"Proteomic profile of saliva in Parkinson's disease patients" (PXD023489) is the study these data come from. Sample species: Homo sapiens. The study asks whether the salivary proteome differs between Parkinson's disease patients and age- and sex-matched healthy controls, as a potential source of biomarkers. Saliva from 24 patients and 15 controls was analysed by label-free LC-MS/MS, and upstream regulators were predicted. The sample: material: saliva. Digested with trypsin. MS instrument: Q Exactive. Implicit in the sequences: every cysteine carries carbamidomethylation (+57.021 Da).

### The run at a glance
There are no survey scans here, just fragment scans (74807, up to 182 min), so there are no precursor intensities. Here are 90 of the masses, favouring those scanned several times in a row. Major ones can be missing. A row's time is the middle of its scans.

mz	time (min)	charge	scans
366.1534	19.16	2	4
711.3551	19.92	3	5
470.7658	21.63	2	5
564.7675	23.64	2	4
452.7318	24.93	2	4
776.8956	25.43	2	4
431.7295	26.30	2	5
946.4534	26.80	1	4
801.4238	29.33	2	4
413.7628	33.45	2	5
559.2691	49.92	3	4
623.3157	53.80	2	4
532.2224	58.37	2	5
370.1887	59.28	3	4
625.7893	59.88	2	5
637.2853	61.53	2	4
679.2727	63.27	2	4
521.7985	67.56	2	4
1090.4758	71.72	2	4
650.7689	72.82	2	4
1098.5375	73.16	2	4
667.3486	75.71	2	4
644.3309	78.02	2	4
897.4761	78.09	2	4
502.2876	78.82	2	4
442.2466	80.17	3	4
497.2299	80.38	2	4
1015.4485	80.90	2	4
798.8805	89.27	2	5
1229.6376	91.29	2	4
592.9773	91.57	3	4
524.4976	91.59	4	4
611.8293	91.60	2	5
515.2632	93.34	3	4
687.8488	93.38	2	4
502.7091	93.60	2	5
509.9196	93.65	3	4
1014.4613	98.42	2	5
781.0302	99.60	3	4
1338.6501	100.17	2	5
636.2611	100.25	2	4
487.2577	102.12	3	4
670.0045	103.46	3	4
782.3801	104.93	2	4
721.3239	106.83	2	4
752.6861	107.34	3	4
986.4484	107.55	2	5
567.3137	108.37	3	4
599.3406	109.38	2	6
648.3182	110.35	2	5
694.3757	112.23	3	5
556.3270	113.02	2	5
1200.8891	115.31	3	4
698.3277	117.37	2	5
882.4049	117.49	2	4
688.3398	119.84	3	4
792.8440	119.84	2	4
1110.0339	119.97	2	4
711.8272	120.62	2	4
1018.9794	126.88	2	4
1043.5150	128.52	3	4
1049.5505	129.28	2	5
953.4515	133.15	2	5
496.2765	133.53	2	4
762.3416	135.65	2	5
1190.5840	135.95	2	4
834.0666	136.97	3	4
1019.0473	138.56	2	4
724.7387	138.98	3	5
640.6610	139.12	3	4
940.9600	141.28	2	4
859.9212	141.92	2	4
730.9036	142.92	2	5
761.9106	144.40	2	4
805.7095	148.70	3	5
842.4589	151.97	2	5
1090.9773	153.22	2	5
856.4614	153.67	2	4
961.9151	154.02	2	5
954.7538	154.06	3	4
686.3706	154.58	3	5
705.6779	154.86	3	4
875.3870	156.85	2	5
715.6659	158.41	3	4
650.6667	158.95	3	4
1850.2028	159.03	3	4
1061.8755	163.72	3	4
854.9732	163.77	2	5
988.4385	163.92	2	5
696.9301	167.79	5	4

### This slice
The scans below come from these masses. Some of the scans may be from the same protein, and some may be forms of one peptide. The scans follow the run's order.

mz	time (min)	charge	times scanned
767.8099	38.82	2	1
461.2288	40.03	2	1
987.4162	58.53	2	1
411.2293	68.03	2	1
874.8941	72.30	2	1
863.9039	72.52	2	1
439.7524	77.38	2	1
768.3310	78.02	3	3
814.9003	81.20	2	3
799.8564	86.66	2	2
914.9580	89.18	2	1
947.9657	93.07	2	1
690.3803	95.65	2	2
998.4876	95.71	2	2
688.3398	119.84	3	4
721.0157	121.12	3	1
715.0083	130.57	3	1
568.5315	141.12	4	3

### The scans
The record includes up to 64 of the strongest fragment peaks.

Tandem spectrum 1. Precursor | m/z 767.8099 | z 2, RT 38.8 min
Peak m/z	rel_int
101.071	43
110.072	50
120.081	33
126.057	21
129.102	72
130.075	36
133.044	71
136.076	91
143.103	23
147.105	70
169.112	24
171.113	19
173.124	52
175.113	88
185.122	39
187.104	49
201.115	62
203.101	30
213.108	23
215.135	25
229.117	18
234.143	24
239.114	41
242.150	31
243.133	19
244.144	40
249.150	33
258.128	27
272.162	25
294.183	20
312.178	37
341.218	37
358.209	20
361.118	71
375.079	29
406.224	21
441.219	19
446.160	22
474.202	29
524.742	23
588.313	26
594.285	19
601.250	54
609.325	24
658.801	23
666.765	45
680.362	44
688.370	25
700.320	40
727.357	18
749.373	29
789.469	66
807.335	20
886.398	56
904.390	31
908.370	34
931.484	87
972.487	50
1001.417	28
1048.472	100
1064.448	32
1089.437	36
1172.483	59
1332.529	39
Likeliest peptide: TTCGNDWVCEHR
Certainty: secure, 99%
Other candidates: none close
Source protein: Alpha-amylase 1A (AMY1A, P0DUB6) (or a close relative)
Annotation: 133.044 -> Imm-C(cam), 1172.483 -> y9, 886.398 -> y6, 601.250 -> y4, 110.072 -> Imm-H, 666.765 -> y10 2+, 700.320 -> y5, 1332.529 -> y10, 312.178 -> y2, 203.101 -> b2, 1001.417 -> y7, 441.219 -> y3

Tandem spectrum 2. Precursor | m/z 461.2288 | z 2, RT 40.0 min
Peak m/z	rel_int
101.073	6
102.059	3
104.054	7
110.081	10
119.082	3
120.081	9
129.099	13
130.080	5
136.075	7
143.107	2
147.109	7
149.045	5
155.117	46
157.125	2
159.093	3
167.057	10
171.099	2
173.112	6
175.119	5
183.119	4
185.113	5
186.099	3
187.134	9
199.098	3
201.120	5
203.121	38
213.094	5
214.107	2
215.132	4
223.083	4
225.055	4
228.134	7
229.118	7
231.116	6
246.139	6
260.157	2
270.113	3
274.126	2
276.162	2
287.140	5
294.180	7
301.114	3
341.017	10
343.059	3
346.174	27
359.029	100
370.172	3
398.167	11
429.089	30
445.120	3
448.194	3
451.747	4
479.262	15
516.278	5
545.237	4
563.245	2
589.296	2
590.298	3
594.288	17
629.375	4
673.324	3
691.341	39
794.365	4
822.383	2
Likeliest peptide: VMPDGQFK
Certainty: secure, 99%
Other candidates: none close
Source protein: Peroxiredoxin-1 (PRDX1, Q06830)
Annotation: 691.341 -> y6, 203.121 -> a2, 346.174 -> y6 2+, 594.288 -> y5, 479.262 -> y4, 398.167 -> PDGQ internal, 120.081 -> Imm-F, 294.180 -> y2, 104.054 -> Imm-M, 231.116 -> b2, 545.237 -> PDGQF internal, 673.324 -> y6-H2O, 301.114 -> DGQ internal, 822.383 -> y7

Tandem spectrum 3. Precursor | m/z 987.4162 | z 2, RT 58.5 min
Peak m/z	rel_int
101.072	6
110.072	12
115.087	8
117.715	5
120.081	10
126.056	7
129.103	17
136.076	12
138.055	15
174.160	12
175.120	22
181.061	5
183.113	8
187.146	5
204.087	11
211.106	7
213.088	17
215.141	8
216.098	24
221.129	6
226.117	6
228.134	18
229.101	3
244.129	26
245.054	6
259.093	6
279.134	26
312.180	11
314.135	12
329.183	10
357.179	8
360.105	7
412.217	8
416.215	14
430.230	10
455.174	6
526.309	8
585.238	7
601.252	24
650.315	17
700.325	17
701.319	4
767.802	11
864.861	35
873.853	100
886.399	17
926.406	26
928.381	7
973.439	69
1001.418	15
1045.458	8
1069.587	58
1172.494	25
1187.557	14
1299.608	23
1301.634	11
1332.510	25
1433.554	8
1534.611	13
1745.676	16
Against scan 1, this peptide measures about 439.21 Da heavier. Recurring here: that scan's y2, y4, y5, y6, y7, y9 and y10.
Likeliest peptide: INPDTTCGNDWVCEHR
Certainty: secure, 99%
Other candidates: none close
Source protein: Alpha-amylase 1A (AMY1A, P0DUB6) (or a close relative)
Annotation: 873.853 -> y14 2+, 864.861 -> y14-H2O 2+, 1172.494 -> y9, 1332.510 -> y10, 601.252 -> y4, 175.120 -> y1, 228.134 -> b2, 700.325 -> y5, 886.399 -> y6, 1001.418 -> y7, 1534.611 -> y12, 110.072 -> Imm-H, 314.135 -> PDT internal, 312.180 -> y2, 767.802 -> y12 2+, 1433.554 -> y11, 211.106 -> b2-NH3

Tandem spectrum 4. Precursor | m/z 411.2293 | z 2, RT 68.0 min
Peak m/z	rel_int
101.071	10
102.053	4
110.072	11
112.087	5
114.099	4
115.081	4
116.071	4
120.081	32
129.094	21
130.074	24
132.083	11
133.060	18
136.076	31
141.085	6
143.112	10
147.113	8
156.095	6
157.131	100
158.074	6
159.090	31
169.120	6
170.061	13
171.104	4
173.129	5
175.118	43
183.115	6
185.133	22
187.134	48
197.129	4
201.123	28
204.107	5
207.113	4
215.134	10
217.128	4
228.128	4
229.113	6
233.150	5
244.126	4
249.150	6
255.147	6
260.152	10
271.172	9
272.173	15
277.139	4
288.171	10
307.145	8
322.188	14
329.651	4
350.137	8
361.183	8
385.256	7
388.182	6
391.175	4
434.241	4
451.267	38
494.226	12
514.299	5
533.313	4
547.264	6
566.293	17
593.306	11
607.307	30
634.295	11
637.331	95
Likeliest peptide: LTADVFR
Certainty: outside chance, 25%
Other candidates: ALADYIR (outside chance, 25%); IAIDSFR (outside chance, 20%)
More than one sequence is compatible with the scan.
Annotation, taking the likeliest candidate: 175.118 -> y1, 120.081 -> Imm-F, 322.188 -> y2, 112.087 -> Imm-R-NH3, 197.129 -> b2-H2O

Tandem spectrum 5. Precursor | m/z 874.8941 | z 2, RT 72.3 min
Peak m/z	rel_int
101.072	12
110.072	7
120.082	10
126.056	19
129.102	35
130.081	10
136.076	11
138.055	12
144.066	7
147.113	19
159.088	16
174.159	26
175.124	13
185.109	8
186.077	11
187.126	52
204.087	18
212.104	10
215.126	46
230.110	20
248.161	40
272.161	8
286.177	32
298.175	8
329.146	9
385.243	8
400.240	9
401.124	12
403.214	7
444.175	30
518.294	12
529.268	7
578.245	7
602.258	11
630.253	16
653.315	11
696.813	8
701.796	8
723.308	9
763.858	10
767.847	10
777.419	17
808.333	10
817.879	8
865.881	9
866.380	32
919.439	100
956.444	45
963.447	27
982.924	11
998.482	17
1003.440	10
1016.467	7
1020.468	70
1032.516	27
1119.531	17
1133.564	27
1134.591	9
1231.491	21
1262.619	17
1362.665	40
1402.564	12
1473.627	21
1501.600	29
Likeliest peptide: DVNDWVGPPNDNGVTK with a sodium ion in place of a proton (+21.982 Da); the site is not settled
Certainty: probable, 90%
Other candidates: none close
Source protein: Alpha-amylase 1A (AMY1A, P0DUB6)
Annotation: 1020.468 -> y10, 248.161 -> y2, 129.102 -> y1-H2O, 866.380 -> parent-NH3 2+, 444.175 -> b4, 963.447 -> y9, 1231.491 -> b11, 147.113 -> y1, 1119.531 -> y11, 630.253 -> b5, 518.294 -> y5, 1402.564 -> b13, 602.258 -> a5, 653.315 -> y12 2+, 1003.440 -> y10-NH3, 767.847 -> y14 2+, 329.146 -> b3, 865.881 -> parent-H2O 2+

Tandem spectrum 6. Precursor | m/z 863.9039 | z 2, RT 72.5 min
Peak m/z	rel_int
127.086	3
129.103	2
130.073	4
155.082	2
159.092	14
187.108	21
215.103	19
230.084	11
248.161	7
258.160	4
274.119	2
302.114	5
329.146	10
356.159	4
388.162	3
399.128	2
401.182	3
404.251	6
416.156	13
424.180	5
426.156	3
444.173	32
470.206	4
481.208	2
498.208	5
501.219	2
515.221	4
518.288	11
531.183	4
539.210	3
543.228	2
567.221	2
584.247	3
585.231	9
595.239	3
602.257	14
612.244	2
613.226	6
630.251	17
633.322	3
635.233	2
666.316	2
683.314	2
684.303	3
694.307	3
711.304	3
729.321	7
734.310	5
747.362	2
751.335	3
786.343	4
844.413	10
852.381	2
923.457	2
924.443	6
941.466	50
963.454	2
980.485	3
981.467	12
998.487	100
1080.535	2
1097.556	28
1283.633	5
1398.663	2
Against scan 5, this peptide measures about 21.98 Da lighter. The peaks in common include scan 5's b3, b4, b5, y2 and y5. Shifted by that mass: scan 5's y9 to 941.466, y10 to 998.487, y11 to 1097.556.
Likeliest peptide: DVNDWVGPPNDNGVTK
Certainty: secure, 99%
Other candidates: none close
Source protein: Alpha-amylase 1A (AMY1A, P0DUB6)
Annotation: 998.487 -> y10, 941.466 -> y9, 444.173 -> b4, 1097.556 -> y11, 187.108 -> a2, 215.103 -> b2, 630.251 -> b5, 602.257 -> a5, 159.092 -> Imm-W, 416.156 -> NDW internal, 981.467 -> y10-NH3, 518.288 -> y5, 329.146 -> b3, 844.413 -> y8, 729.321 -> b6, 248.161 -> y2, 404.251 -> y4, 924.443 -> y9-NH3, 613.226 -> b5-NH3, 424.180 -> PPND internal, 1283.633 -> y12, 302.114 -> DW internal, 515.221 -> VNDW internal, 786.343 -> b7, 711.304 -> b6-H2O, 401.182 -> DWV internal, 127.086 -> GP-CO internal, 633.322 -> y6, 980.485 -> y10-H2O, 426.156 -> b4-H2O, 923.457 -> y9-H2O, 1398.663 -> y13, 747.362 -> y7, 155.082 -> GP internal, 1080.535 -> y11-NH3, 612.244 -> b5-H2O, 129.103 -> y1-H2O, 274.119 -> DW-CO internal

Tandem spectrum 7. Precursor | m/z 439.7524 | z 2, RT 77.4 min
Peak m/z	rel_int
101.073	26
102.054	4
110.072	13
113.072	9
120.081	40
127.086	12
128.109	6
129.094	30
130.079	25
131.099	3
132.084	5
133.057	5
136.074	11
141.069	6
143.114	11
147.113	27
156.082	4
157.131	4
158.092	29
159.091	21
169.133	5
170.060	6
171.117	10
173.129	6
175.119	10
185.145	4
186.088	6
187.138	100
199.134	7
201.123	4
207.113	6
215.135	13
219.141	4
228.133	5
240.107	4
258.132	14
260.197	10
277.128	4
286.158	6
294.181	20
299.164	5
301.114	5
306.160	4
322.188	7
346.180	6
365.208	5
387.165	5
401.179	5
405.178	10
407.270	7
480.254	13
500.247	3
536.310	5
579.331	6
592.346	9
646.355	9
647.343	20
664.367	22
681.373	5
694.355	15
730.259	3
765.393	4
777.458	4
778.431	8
Likeliest peptide: TLQEFLK
Certainty: secure, 99%
Other candidates: none close
Source protein: SH3 domain-binding glutamic acid-rich-like protein 3 (SH3BGRL3, Q9H299)
Annotation: 120.081 -> Imm-F, 147.113 -> y1, 664.367 -> y5, 647.343 -> y5-NH3, 260.197 -> y2, 405.178 -> QEF internal, 646.355 -> y5-H2O, 407.270 -> y3, 536.310 -> y4, 387.165 -> QEF-H2O internal, 102.054 -> Imm-E, 777.458 -> y6

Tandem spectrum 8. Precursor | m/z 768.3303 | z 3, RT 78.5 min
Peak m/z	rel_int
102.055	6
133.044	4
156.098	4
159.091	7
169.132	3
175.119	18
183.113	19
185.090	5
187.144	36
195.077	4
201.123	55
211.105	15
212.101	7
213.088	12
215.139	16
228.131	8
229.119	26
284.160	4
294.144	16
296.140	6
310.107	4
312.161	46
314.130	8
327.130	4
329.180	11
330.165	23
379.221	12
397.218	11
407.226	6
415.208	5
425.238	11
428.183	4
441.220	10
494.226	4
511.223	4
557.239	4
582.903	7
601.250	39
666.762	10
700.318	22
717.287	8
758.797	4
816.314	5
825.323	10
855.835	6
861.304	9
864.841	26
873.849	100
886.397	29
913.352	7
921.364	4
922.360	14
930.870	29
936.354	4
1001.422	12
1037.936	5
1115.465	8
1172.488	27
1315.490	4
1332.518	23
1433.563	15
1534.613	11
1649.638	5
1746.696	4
Compared with scan 3, this peptide measures about 329.15 Da heavier. The peaks in common include scan 3's y5, y6, y7, y9, y10, y11, y12 and y14 2+.
Likeliest peptide: EVTINPDTTCGNDWVCEHR
Certainty: secure, 99%
Other candidates: none close
Source protein: Alpha-amylase 1A (AMY1A, P0DUB6) (or a close relative)
Annotation: 873.849 -> y14 2+, 201.123 -> a2, 601.250 -> y4, 187.144 -> TI-CO internal, 930.870 -> y15 2+, 886.397 -> y6, 1172.488 -> y9, 864.841 -> y14-H2O 2+, 229.119 -> b2, 330.165 -> b3, 1332.518 -> y10, 700.318 -> y5, 175.119 -> y1, 215.139 -> TI internal, 1433.563 -> y11, 211.105 -> b2-H2O, 922.360 -> y15-NH3 2+, 213.088 -> PD internal, 1001.422 -> y7, 1534.613 -> y12, 329.180 -> TIN internal, 425.238 -> b4-H2O, 825.323 -> y13 2+, 666.762 -> y10 2+, 441.220 -> y3, 717.287 -> y11 2+, 1115.465 -> y8, 159.091 -> Imm-W, 212.101 -> NP internal, 102.055 -> a1, 1649.638 -> y13, 185.090 -> PD-CO internal, 816.314 -> y13-H2O 2+, 1037.936 -> y17 2+, 1746.696 -> y14, 758.797 -> y12-H2O 2+, 133.044 -> Imm-C(cam), 1315.490 -> y10-NH3, 327.130 -> NPD internal

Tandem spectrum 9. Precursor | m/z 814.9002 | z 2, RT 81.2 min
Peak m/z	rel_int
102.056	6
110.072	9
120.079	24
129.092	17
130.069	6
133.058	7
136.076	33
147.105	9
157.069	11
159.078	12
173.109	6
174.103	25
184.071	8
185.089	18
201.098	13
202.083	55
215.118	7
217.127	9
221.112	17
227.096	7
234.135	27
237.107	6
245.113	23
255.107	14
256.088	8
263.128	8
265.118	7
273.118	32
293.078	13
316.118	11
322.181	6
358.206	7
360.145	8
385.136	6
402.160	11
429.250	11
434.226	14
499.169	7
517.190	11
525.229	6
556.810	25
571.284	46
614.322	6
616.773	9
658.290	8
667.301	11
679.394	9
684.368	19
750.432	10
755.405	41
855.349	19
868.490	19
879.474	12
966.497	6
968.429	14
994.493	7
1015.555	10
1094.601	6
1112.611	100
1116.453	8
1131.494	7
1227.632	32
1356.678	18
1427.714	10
Likeliest peptide: NSAEDPFIAIHAESK
Certainty: secure, 99%
Other candidates: none close
Source protein: Alpha-amylase 1A (AMY1A, P0DUB6) (or a close relative)
Annotation: 1112.611 -> y10, 202.083 -> b2, 571.284 -> y5, 755.405 -> y7, 273.118 -> b3, 1227.632 -> y11, 556.810 -> y10 2+, 120.079 -> Imm-F, 868.490 -> y8, 684.368 -> y6, 1356.678 -> y12, 255.107 -> b3-H2O, 434.226 -> y4, 159.078 -> SA internal, 517.190 -> b5, 402.160 -> b4, 429.250 -> PFIA internal, 1015.555 -> y9, 1427.714 -> y13, 679.394 -> PFIAIH internal, 110.072 -> Imm-H, 184.071 -> b2-H2O, 102.056 -> Imm-E, 1094.601 -> y10-H2O, 614.322 -> y11 2+, 385.136 -> b4-NH3

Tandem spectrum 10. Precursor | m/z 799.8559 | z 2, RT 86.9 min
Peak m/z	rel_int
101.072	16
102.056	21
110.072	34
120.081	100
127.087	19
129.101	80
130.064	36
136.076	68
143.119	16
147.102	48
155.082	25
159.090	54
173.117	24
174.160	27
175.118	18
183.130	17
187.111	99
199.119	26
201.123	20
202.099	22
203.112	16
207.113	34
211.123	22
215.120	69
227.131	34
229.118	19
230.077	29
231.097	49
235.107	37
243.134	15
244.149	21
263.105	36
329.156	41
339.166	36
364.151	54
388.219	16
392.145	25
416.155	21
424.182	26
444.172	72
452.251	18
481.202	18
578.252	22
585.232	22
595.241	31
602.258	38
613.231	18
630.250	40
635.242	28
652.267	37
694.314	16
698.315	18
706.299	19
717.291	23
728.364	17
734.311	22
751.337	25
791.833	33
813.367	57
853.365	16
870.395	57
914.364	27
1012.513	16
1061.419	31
Compared with scan 6, the neutral mass is about 128.10 Da lighter. Shared peaks include scan 6's b4 and b5. Moved by the same mass: that scan's y9 to 813.367 (y8 here), y10 to 870.395 (y9 here).
Likeliest peptide: DVNDWVGPPNDNGVT
Certainty: probable, 85%
Other candidates: none close
Source protein: Alpha-amylase 1A (AMY1A, P0DUB6)
Annotation: 187.111 -> a2, 444.172 -> b4, 813.367 -> y8, 870.395 -> y9, 159.090 -> Imm-W, 630.250 -> b5, 602.258 -> a5, 424.182 -> PPND internal, 102.056 -> y1-H2O, 416.155 -> NDW internal, 201.123 -> y2-H2O, 698.315 -> y7-H2O, 613.231 -> b5-NH3, 853.365 -> y9-NH3

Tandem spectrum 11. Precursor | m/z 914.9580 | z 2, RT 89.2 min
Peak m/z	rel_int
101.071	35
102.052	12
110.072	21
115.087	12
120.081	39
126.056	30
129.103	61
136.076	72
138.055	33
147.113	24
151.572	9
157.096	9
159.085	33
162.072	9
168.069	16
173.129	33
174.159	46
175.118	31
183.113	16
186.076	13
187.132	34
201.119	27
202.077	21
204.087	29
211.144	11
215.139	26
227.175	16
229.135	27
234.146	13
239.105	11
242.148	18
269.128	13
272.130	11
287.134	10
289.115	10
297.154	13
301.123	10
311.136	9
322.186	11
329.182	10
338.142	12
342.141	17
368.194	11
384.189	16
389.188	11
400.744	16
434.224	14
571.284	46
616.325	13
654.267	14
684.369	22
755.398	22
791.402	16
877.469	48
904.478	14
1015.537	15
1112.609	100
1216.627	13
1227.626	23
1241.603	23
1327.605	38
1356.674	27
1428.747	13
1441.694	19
Against scan 9, this peptide measures about 200.12 Da heavier. The peaks in common include scan 9's y4, y5, y6, y7, y10, y11 and y12.
Likeliest peptide: ISNSAEDPFIAIHAESK
Certainty: secure, 99%
Other candidates: none close
Source protein: Alpha-amylase 1A (AMY1A, P0DUB6) (or a close relative)
Annotation: 1112.609 -> y10, 129.103 -> y1-H2O, 571.284 -> y5, 120.081 -> Imm-F, 173.129 -> a2, 1356.674 -> y12, 147.113 -> y1, 1241.603 -> b12-NH3, 1227.626 -> y11, 684.369 -> y6, 755.398 -> y7, 110.072 -> Imm-H, 384.189 -> b4-H2O, 183.113 -> b2-H2O, 434.224 -> y4, 297.154 -> b3-H2O, 234.146 -> y2, 322.186 -> AIH internal, 289.115 -> SNS internal

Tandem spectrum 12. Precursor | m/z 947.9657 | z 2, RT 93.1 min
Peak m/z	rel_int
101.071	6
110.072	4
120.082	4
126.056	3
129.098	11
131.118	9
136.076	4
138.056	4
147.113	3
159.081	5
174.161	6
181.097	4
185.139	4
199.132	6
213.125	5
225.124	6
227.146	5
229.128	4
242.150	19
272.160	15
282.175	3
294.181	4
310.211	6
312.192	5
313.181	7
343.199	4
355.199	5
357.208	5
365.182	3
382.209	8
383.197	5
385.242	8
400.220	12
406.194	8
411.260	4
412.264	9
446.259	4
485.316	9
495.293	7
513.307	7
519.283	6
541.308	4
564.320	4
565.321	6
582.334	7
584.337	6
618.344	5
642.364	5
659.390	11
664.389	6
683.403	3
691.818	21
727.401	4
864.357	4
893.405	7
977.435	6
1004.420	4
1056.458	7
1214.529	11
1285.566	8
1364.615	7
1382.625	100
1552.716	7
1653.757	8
Likeliest peptide: LQTGLPAGTYCDVISGDK
Certainty: secure, 99%
Other candidates: none close
Source protein: Alpha-amylase 1A (AMY1A, P0DUB6) (or a close relative)
Annotation: 1382.625 -> y13, 691.818 -> y13 2+, 242.150 -> b2, 272.160 -> TGL internal, 400.220 -> b4, 1214.529 -> y11, 1653.757 -> y16, 406.194 -> y4, 382.209 -> b4-H2O, 1285.566 -> y12, 1056.458 -> y9, 893.405 -> y8, 495.293 -> b5-H2O, 1364.615 -> y13-H2O, 1552.716 -> y15, 513.307 -> b5, 519.283 -> y5, 101.071 -> Imm-Q, 225.124 -> b2-NH3, 618.344 -> y6, 383.197 -> b4-NH3, 343.199 -> b3, 136.076 -> Imm-Y, 147.113 -> y1

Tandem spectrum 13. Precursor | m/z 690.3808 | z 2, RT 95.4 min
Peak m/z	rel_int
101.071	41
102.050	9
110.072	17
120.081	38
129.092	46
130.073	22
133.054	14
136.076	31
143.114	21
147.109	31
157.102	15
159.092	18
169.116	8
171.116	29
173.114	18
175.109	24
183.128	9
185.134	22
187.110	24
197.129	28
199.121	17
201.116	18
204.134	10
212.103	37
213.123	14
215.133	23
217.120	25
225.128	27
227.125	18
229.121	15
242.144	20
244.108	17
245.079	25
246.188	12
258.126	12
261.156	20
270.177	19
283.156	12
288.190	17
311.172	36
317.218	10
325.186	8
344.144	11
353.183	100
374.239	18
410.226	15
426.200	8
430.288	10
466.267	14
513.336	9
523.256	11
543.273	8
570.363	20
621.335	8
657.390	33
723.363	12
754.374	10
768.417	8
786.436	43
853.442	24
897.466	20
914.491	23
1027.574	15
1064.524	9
Likeliest peptide: VAVSADPNVPNVVV
Certainty: uncertain, 60%
Other candidates: none close
Source protein: Rho GDP-dissociation inhibitor 1 (ARHGDIA, P52565), if the peptide is right
Annotation: 853.442 -> b9, 270.177 -> b3, 754.374 -> b8, 1064.524 -> b11, 543.273 -> b6

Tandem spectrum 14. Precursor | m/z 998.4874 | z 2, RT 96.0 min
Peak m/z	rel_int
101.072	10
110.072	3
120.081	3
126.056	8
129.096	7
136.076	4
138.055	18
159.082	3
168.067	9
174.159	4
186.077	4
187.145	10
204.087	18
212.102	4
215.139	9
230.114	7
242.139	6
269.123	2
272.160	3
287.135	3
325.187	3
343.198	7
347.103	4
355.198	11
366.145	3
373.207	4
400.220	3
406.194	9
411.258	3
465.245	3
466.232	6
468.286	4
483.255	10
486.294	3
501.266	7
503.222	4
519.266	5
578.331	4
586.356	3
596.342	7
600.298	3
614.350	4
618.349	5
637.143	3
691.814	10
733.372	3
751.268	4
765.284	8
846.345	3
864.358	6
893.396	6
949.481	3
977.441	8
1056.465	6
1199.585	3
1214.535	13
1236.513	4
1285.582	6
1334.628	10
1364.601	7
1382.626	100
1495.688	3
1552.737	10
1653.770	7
Relative to scan 12, the neutral mass is about 101.04 Da heavier. Recurring here: scan 12's y8, y9, y11, y12, y13, y13 2+, y15 and y16. Shifted by that mass: scan 12's b2 to 343.198 (b3 here), b4 to 501.266 (b5 here), b5 to 614.350 (b6 here).
Likeliest peptide: TLQTGLPAGTYCDVISGDK
Certainty: secure, 99%
Other candidates: none close
Source protein: Alpha-amylase 1A (AMY1A, P0DUB6) (or a close relative)
Annotation: 1382.626 -> y13, 1214.535 -> y11, 187.145 -> a2, 691.814 -> y13 2+, 101.072 -> Imm-Q, 1552.737 -> y15, 483.255 -> b5-H2O, 406.194 -> y4, 215.139 -> b2, 1653.770 -> y16, 343.198 -> b3, 230.114 -> QT internal, 596.342 -> b6-H2O, 501.266 -> b5, 1364.601 -> y13-H2O, 893.396 -> y8, 1285.582 -> y12, 1056.465 -> y9, 618.349 -> y6, 136.076 -> Imm-Y, 614.350 -> b6, 212.102 -> QT-H2O internal, 287.135 -> QTG internal, 272.160 -> TGL internal, 400.220 -> LQTG internal, 586.356 -> a6, 733.372 -> y7, 325.187 -> b3-H2O, 269.123 -> QTG-H2O internal

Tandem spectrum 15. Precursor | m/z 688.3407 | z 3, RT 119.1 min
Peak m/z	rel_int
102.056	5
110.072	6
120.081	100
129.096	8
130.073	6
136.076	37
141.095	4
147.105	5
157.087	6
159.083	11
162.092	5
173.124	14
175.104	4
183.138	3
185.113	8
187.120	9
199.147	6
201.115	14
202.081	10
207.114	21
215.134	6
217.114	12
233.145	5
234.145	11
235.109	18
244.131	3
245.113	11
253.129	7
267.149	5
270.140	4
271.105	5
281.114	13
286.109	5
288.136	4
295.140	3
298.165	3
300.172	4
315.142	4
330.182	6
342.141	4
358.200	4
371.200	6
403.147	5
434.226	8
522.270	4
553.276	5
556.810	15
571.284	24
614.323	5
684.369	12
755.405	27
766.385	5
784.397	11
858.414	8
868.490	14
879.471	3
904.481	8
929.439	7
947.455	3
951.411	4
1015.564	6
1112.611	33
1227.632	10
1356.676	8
Against scan 11, this peptide measures about 234.10 Da heavier. Shared peaks include that scan's y2, y4, y5, y6, y7, y10, y11 and y12.
Likeliest peptide: FSISNSAEDPFIAIHAESK
Certainty: secure, 99%
Other candidates: none close
Source protein: Alpha-amylase 1A (AMY1A, P0DUB6) (or a close relative)
Annotation: 120.081 -> Imm-F, 1112.611 -> y10, 755.405 -> y7, 571.284 -> y5, 207.114 -> a2, 235.109 -> b2, 556.810 -> y10 2+, 868.490 -> y8, 684.369 -> y6, 234.145 -> y2, 1227.632 -> y11, 202.081 -> SN internal, 1356.676 -> y12, 858.414 -> y16 2+, 434.226 -> y4, 110.072 -> Imm-H, 1015.564 -> y9, 330.182 -> b3-H2O, 102.056 -> Imm-E, 403.147 -> SAED internal, 614.323 -> y11 2+, 553.276 -> y5-H2O, 951.411 -> b9

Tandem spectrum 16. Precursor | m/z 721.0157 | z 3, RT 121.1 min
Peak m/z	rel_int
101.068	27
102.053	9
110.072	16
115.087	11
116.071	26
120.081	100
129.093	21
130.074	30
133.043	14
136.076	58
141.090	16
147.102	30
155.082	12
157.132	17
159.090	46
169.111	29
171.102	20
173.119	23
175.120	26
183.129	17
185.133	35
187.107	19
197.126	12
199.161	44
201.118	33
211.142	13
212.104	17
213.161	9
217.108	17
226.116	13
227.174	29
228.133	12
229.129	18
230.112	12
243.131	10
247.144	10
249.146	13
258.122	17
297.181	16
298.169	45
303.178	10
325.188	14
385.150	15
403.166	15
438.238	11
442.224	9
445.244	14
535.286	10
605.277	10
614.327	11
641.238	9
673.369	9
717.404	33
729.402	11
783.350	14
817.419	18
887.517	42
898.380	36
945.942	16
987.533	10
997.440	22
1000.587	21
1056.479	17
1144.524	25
Likeliest peptide: FMPSDRALVFVDNHDNQR
Certainty: favoured, 65%
Other candidates: none close
Source protein: Alpha-amylase 1A (AMY1A, P0DUB6) (or a close relative), if the peptide is right
Annotation: 120.081 -> Imm-F, 898.380 -> y7, 175.120 -> y1, 1144.524 -> y9, 997.440 -> y8, 110.072 -> Imm-H, 783.350 -> y6, 303.178 -> y2

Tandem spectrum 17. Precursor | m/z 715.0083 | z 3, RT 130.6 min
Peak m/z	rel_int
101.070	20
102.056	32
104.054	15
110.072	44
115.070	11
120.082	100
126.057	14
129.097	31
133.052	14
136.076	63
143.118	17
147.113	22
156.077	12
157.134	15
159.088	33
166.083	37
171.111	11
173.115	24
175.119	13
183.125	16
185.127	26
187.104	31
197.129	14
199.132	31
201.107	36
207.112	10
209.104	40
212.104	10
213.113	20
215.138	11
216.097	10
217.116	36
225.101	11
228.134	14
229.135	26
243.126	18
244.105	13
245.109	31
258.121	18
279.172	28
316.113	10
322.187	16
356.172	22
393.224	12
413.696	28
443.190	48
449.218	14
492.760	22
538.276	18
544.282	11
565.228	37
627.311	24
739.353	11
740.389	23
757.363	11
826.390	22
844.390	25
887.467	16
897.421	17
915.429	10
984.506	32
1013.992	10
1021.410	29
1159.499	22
Likeliest peptide: AHFSISNSAEDPFIAIHAES
Certainty: secure, 99%
Other candidates: none close
Source protein: Alpha-amylase 1A (AMY1A, P0DUB6) (or a close relative)
Annotation: 120.082 -> Imm-F, 443.190 -> y4, 110.072 -> Imm-H, 209.104 -> b2, 984.506 -> y9, 102.056 -> Imm-E, 413.696 -> b8-H2O 2+, 844.390 -> b8, 627.311 -> y6, 740.389 -> y7, 826.390 -> b8-H2O, 356.172 -> b3, 492.760 -> y9 2+, 1159.499 -> b11, 538.276 -> b5-H2O, 897.421 -> b9-H2O, 322.187 -> AIH internal, 887.467 -> y8, 449.218 -> b9-H2O 2+, 393.224 -> AIHA internal, 757.363 -> b7, 739.353 -> b7-H2O, 915.429 -> b9, 316.113 -> AED internal

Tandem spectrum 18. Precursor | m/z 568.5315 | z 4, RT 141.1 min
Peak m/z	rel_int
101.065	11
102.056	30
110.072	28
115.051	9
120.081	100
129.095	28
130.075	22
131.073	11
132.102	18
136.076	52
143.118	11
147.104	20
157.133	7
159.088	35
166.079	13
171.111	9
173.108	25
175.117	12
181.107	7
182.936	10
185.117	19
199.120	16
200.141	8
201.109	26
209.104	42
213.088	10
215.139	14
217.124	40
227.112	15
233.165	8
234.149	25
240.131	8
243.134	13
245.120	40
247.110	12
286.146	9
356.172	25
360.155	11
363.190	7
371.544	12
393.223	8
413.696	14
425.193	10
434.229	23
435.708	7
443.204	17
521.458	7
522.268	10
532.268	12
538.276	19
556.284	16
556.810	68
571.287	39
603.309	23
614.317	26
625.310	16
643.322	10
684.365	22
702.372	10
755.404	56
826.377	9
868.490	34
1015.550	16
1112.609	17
Compared with scan 17, the neutral mass is about 128.09 Da heavier. Shared peaks include that scan's b2 and b3. Shifted by that mass: that scan's y4 to 571.287 (y5 here), y6 to 755.404 (y7 here), y7 to 868.490 (y8 here), y8 to 1015.550 (y9 here), y9 to 1112.609 (y10 here).
Likeliest peptide: AHFSISNSAEDPFIAIHAESK
Certainty: secure, 99%
Other candidates: none close
Source protein: Alpha-amylase 1A (AMY1A, P0DUB6) (or a close relative)
Annotation: 120.081 -> Imm-F, 556.810 -> y10 2+, 755.404 -> y7, 209.104 -> b2, 571.287 -> y5, 868.490 -> y8, 102.056 -> Imm-E, 110.072 -> Imm-H, 614.317 -> y11 2+, 234.149 -> y2, 356.172 -> b3, 434.229 -> y4, 684.365 -> y6, 538.276 -> b5-H2O, 1112.609 -> y10, 443.204 -> b4, 556.284 -> b5, 625.310 -> b6-H2O, 1015.550 -> y9, 413.696 -> b8-H2O 2+, 371.544 -> y10 3+, 360.155 -> DPF internal, 643.322 -> b6, 213.088 -> DP internal, 425.193 -> b4-H2O, 826.377 -> b8-H2O, 286.146 -> y5 2+, 393.223 -> AIHA internal, 181.107 -> a2, 363.190 -> y3

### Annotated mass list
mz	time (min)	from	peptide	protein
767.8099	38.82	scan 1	TTCGNDWVCEHR	AMY1A (or a close relative)
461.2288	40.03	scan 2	VMPDGQFK	PRDX1
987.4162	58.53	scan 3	INPDTTCGNDWVCEHR	AMY1A (or a close relative)
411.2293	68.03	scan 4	LTADVFR (only a guess)	-
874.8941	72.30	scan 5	DVNDWVGPPNDNGVTK plus a sodium ion in place of a proton (+21.982 Da), site not determined	AMY1A
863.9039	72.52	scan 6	DVNDWVGPPNDNGVTK	AMY1A
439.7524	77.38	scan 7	TLQEFLK	SH3BGRL3
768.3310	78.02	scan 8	EVTINPDTTCGNDWVCEHR	AMY1A (or a close relative)
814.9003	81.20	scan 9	NSAEDPFIAIHAESK	AMY1A (or a close relative)
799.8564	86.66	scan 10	DVNDWVGPPNDNGVT	AMY1A
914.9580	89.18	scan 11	ISNSAEDPFIAIHAESK	AMY1A (or a close relative)
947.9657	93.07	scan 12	LQTGLPAGTYCDVISGDK	AMY1A (or a close relative)
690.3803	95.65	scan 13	VAVSADPNVPNVVV (uncertain)	ARHGDIA, if the peptide is right
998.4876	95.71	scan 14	TLQTGLPAGTYCDVISGDK	AMY1A (or a close relative)
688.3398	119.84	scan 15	FSISNSAEDPFIAIHAESK	AMY1A (or a close relative)
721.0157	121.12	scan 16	FMPSDRALVFVDNHDNQR (uncertain)	AMY1A (or a close relative), if the peptide is right
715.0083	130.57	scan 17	AHFSISNSAEDPFIAIHAES	AMY1A (or a close relative)
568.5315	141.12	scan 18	AHFSISNSAEDPFIAIHAESK	AMY1A (or a close relative)

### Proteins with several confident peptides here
- Scans 1, 3, 5, 6, 8, 9, 10, 11, 12, 14, 15, 17 and 18: 12 peptides of Alpha-amylase 1A (AMY1A, P0DUB6). These scans cover residues 368-402, 454-472 and 490-510 of its 511 residues. 10 of the peptides could also come from a close relative. Scan 16 may belong here too.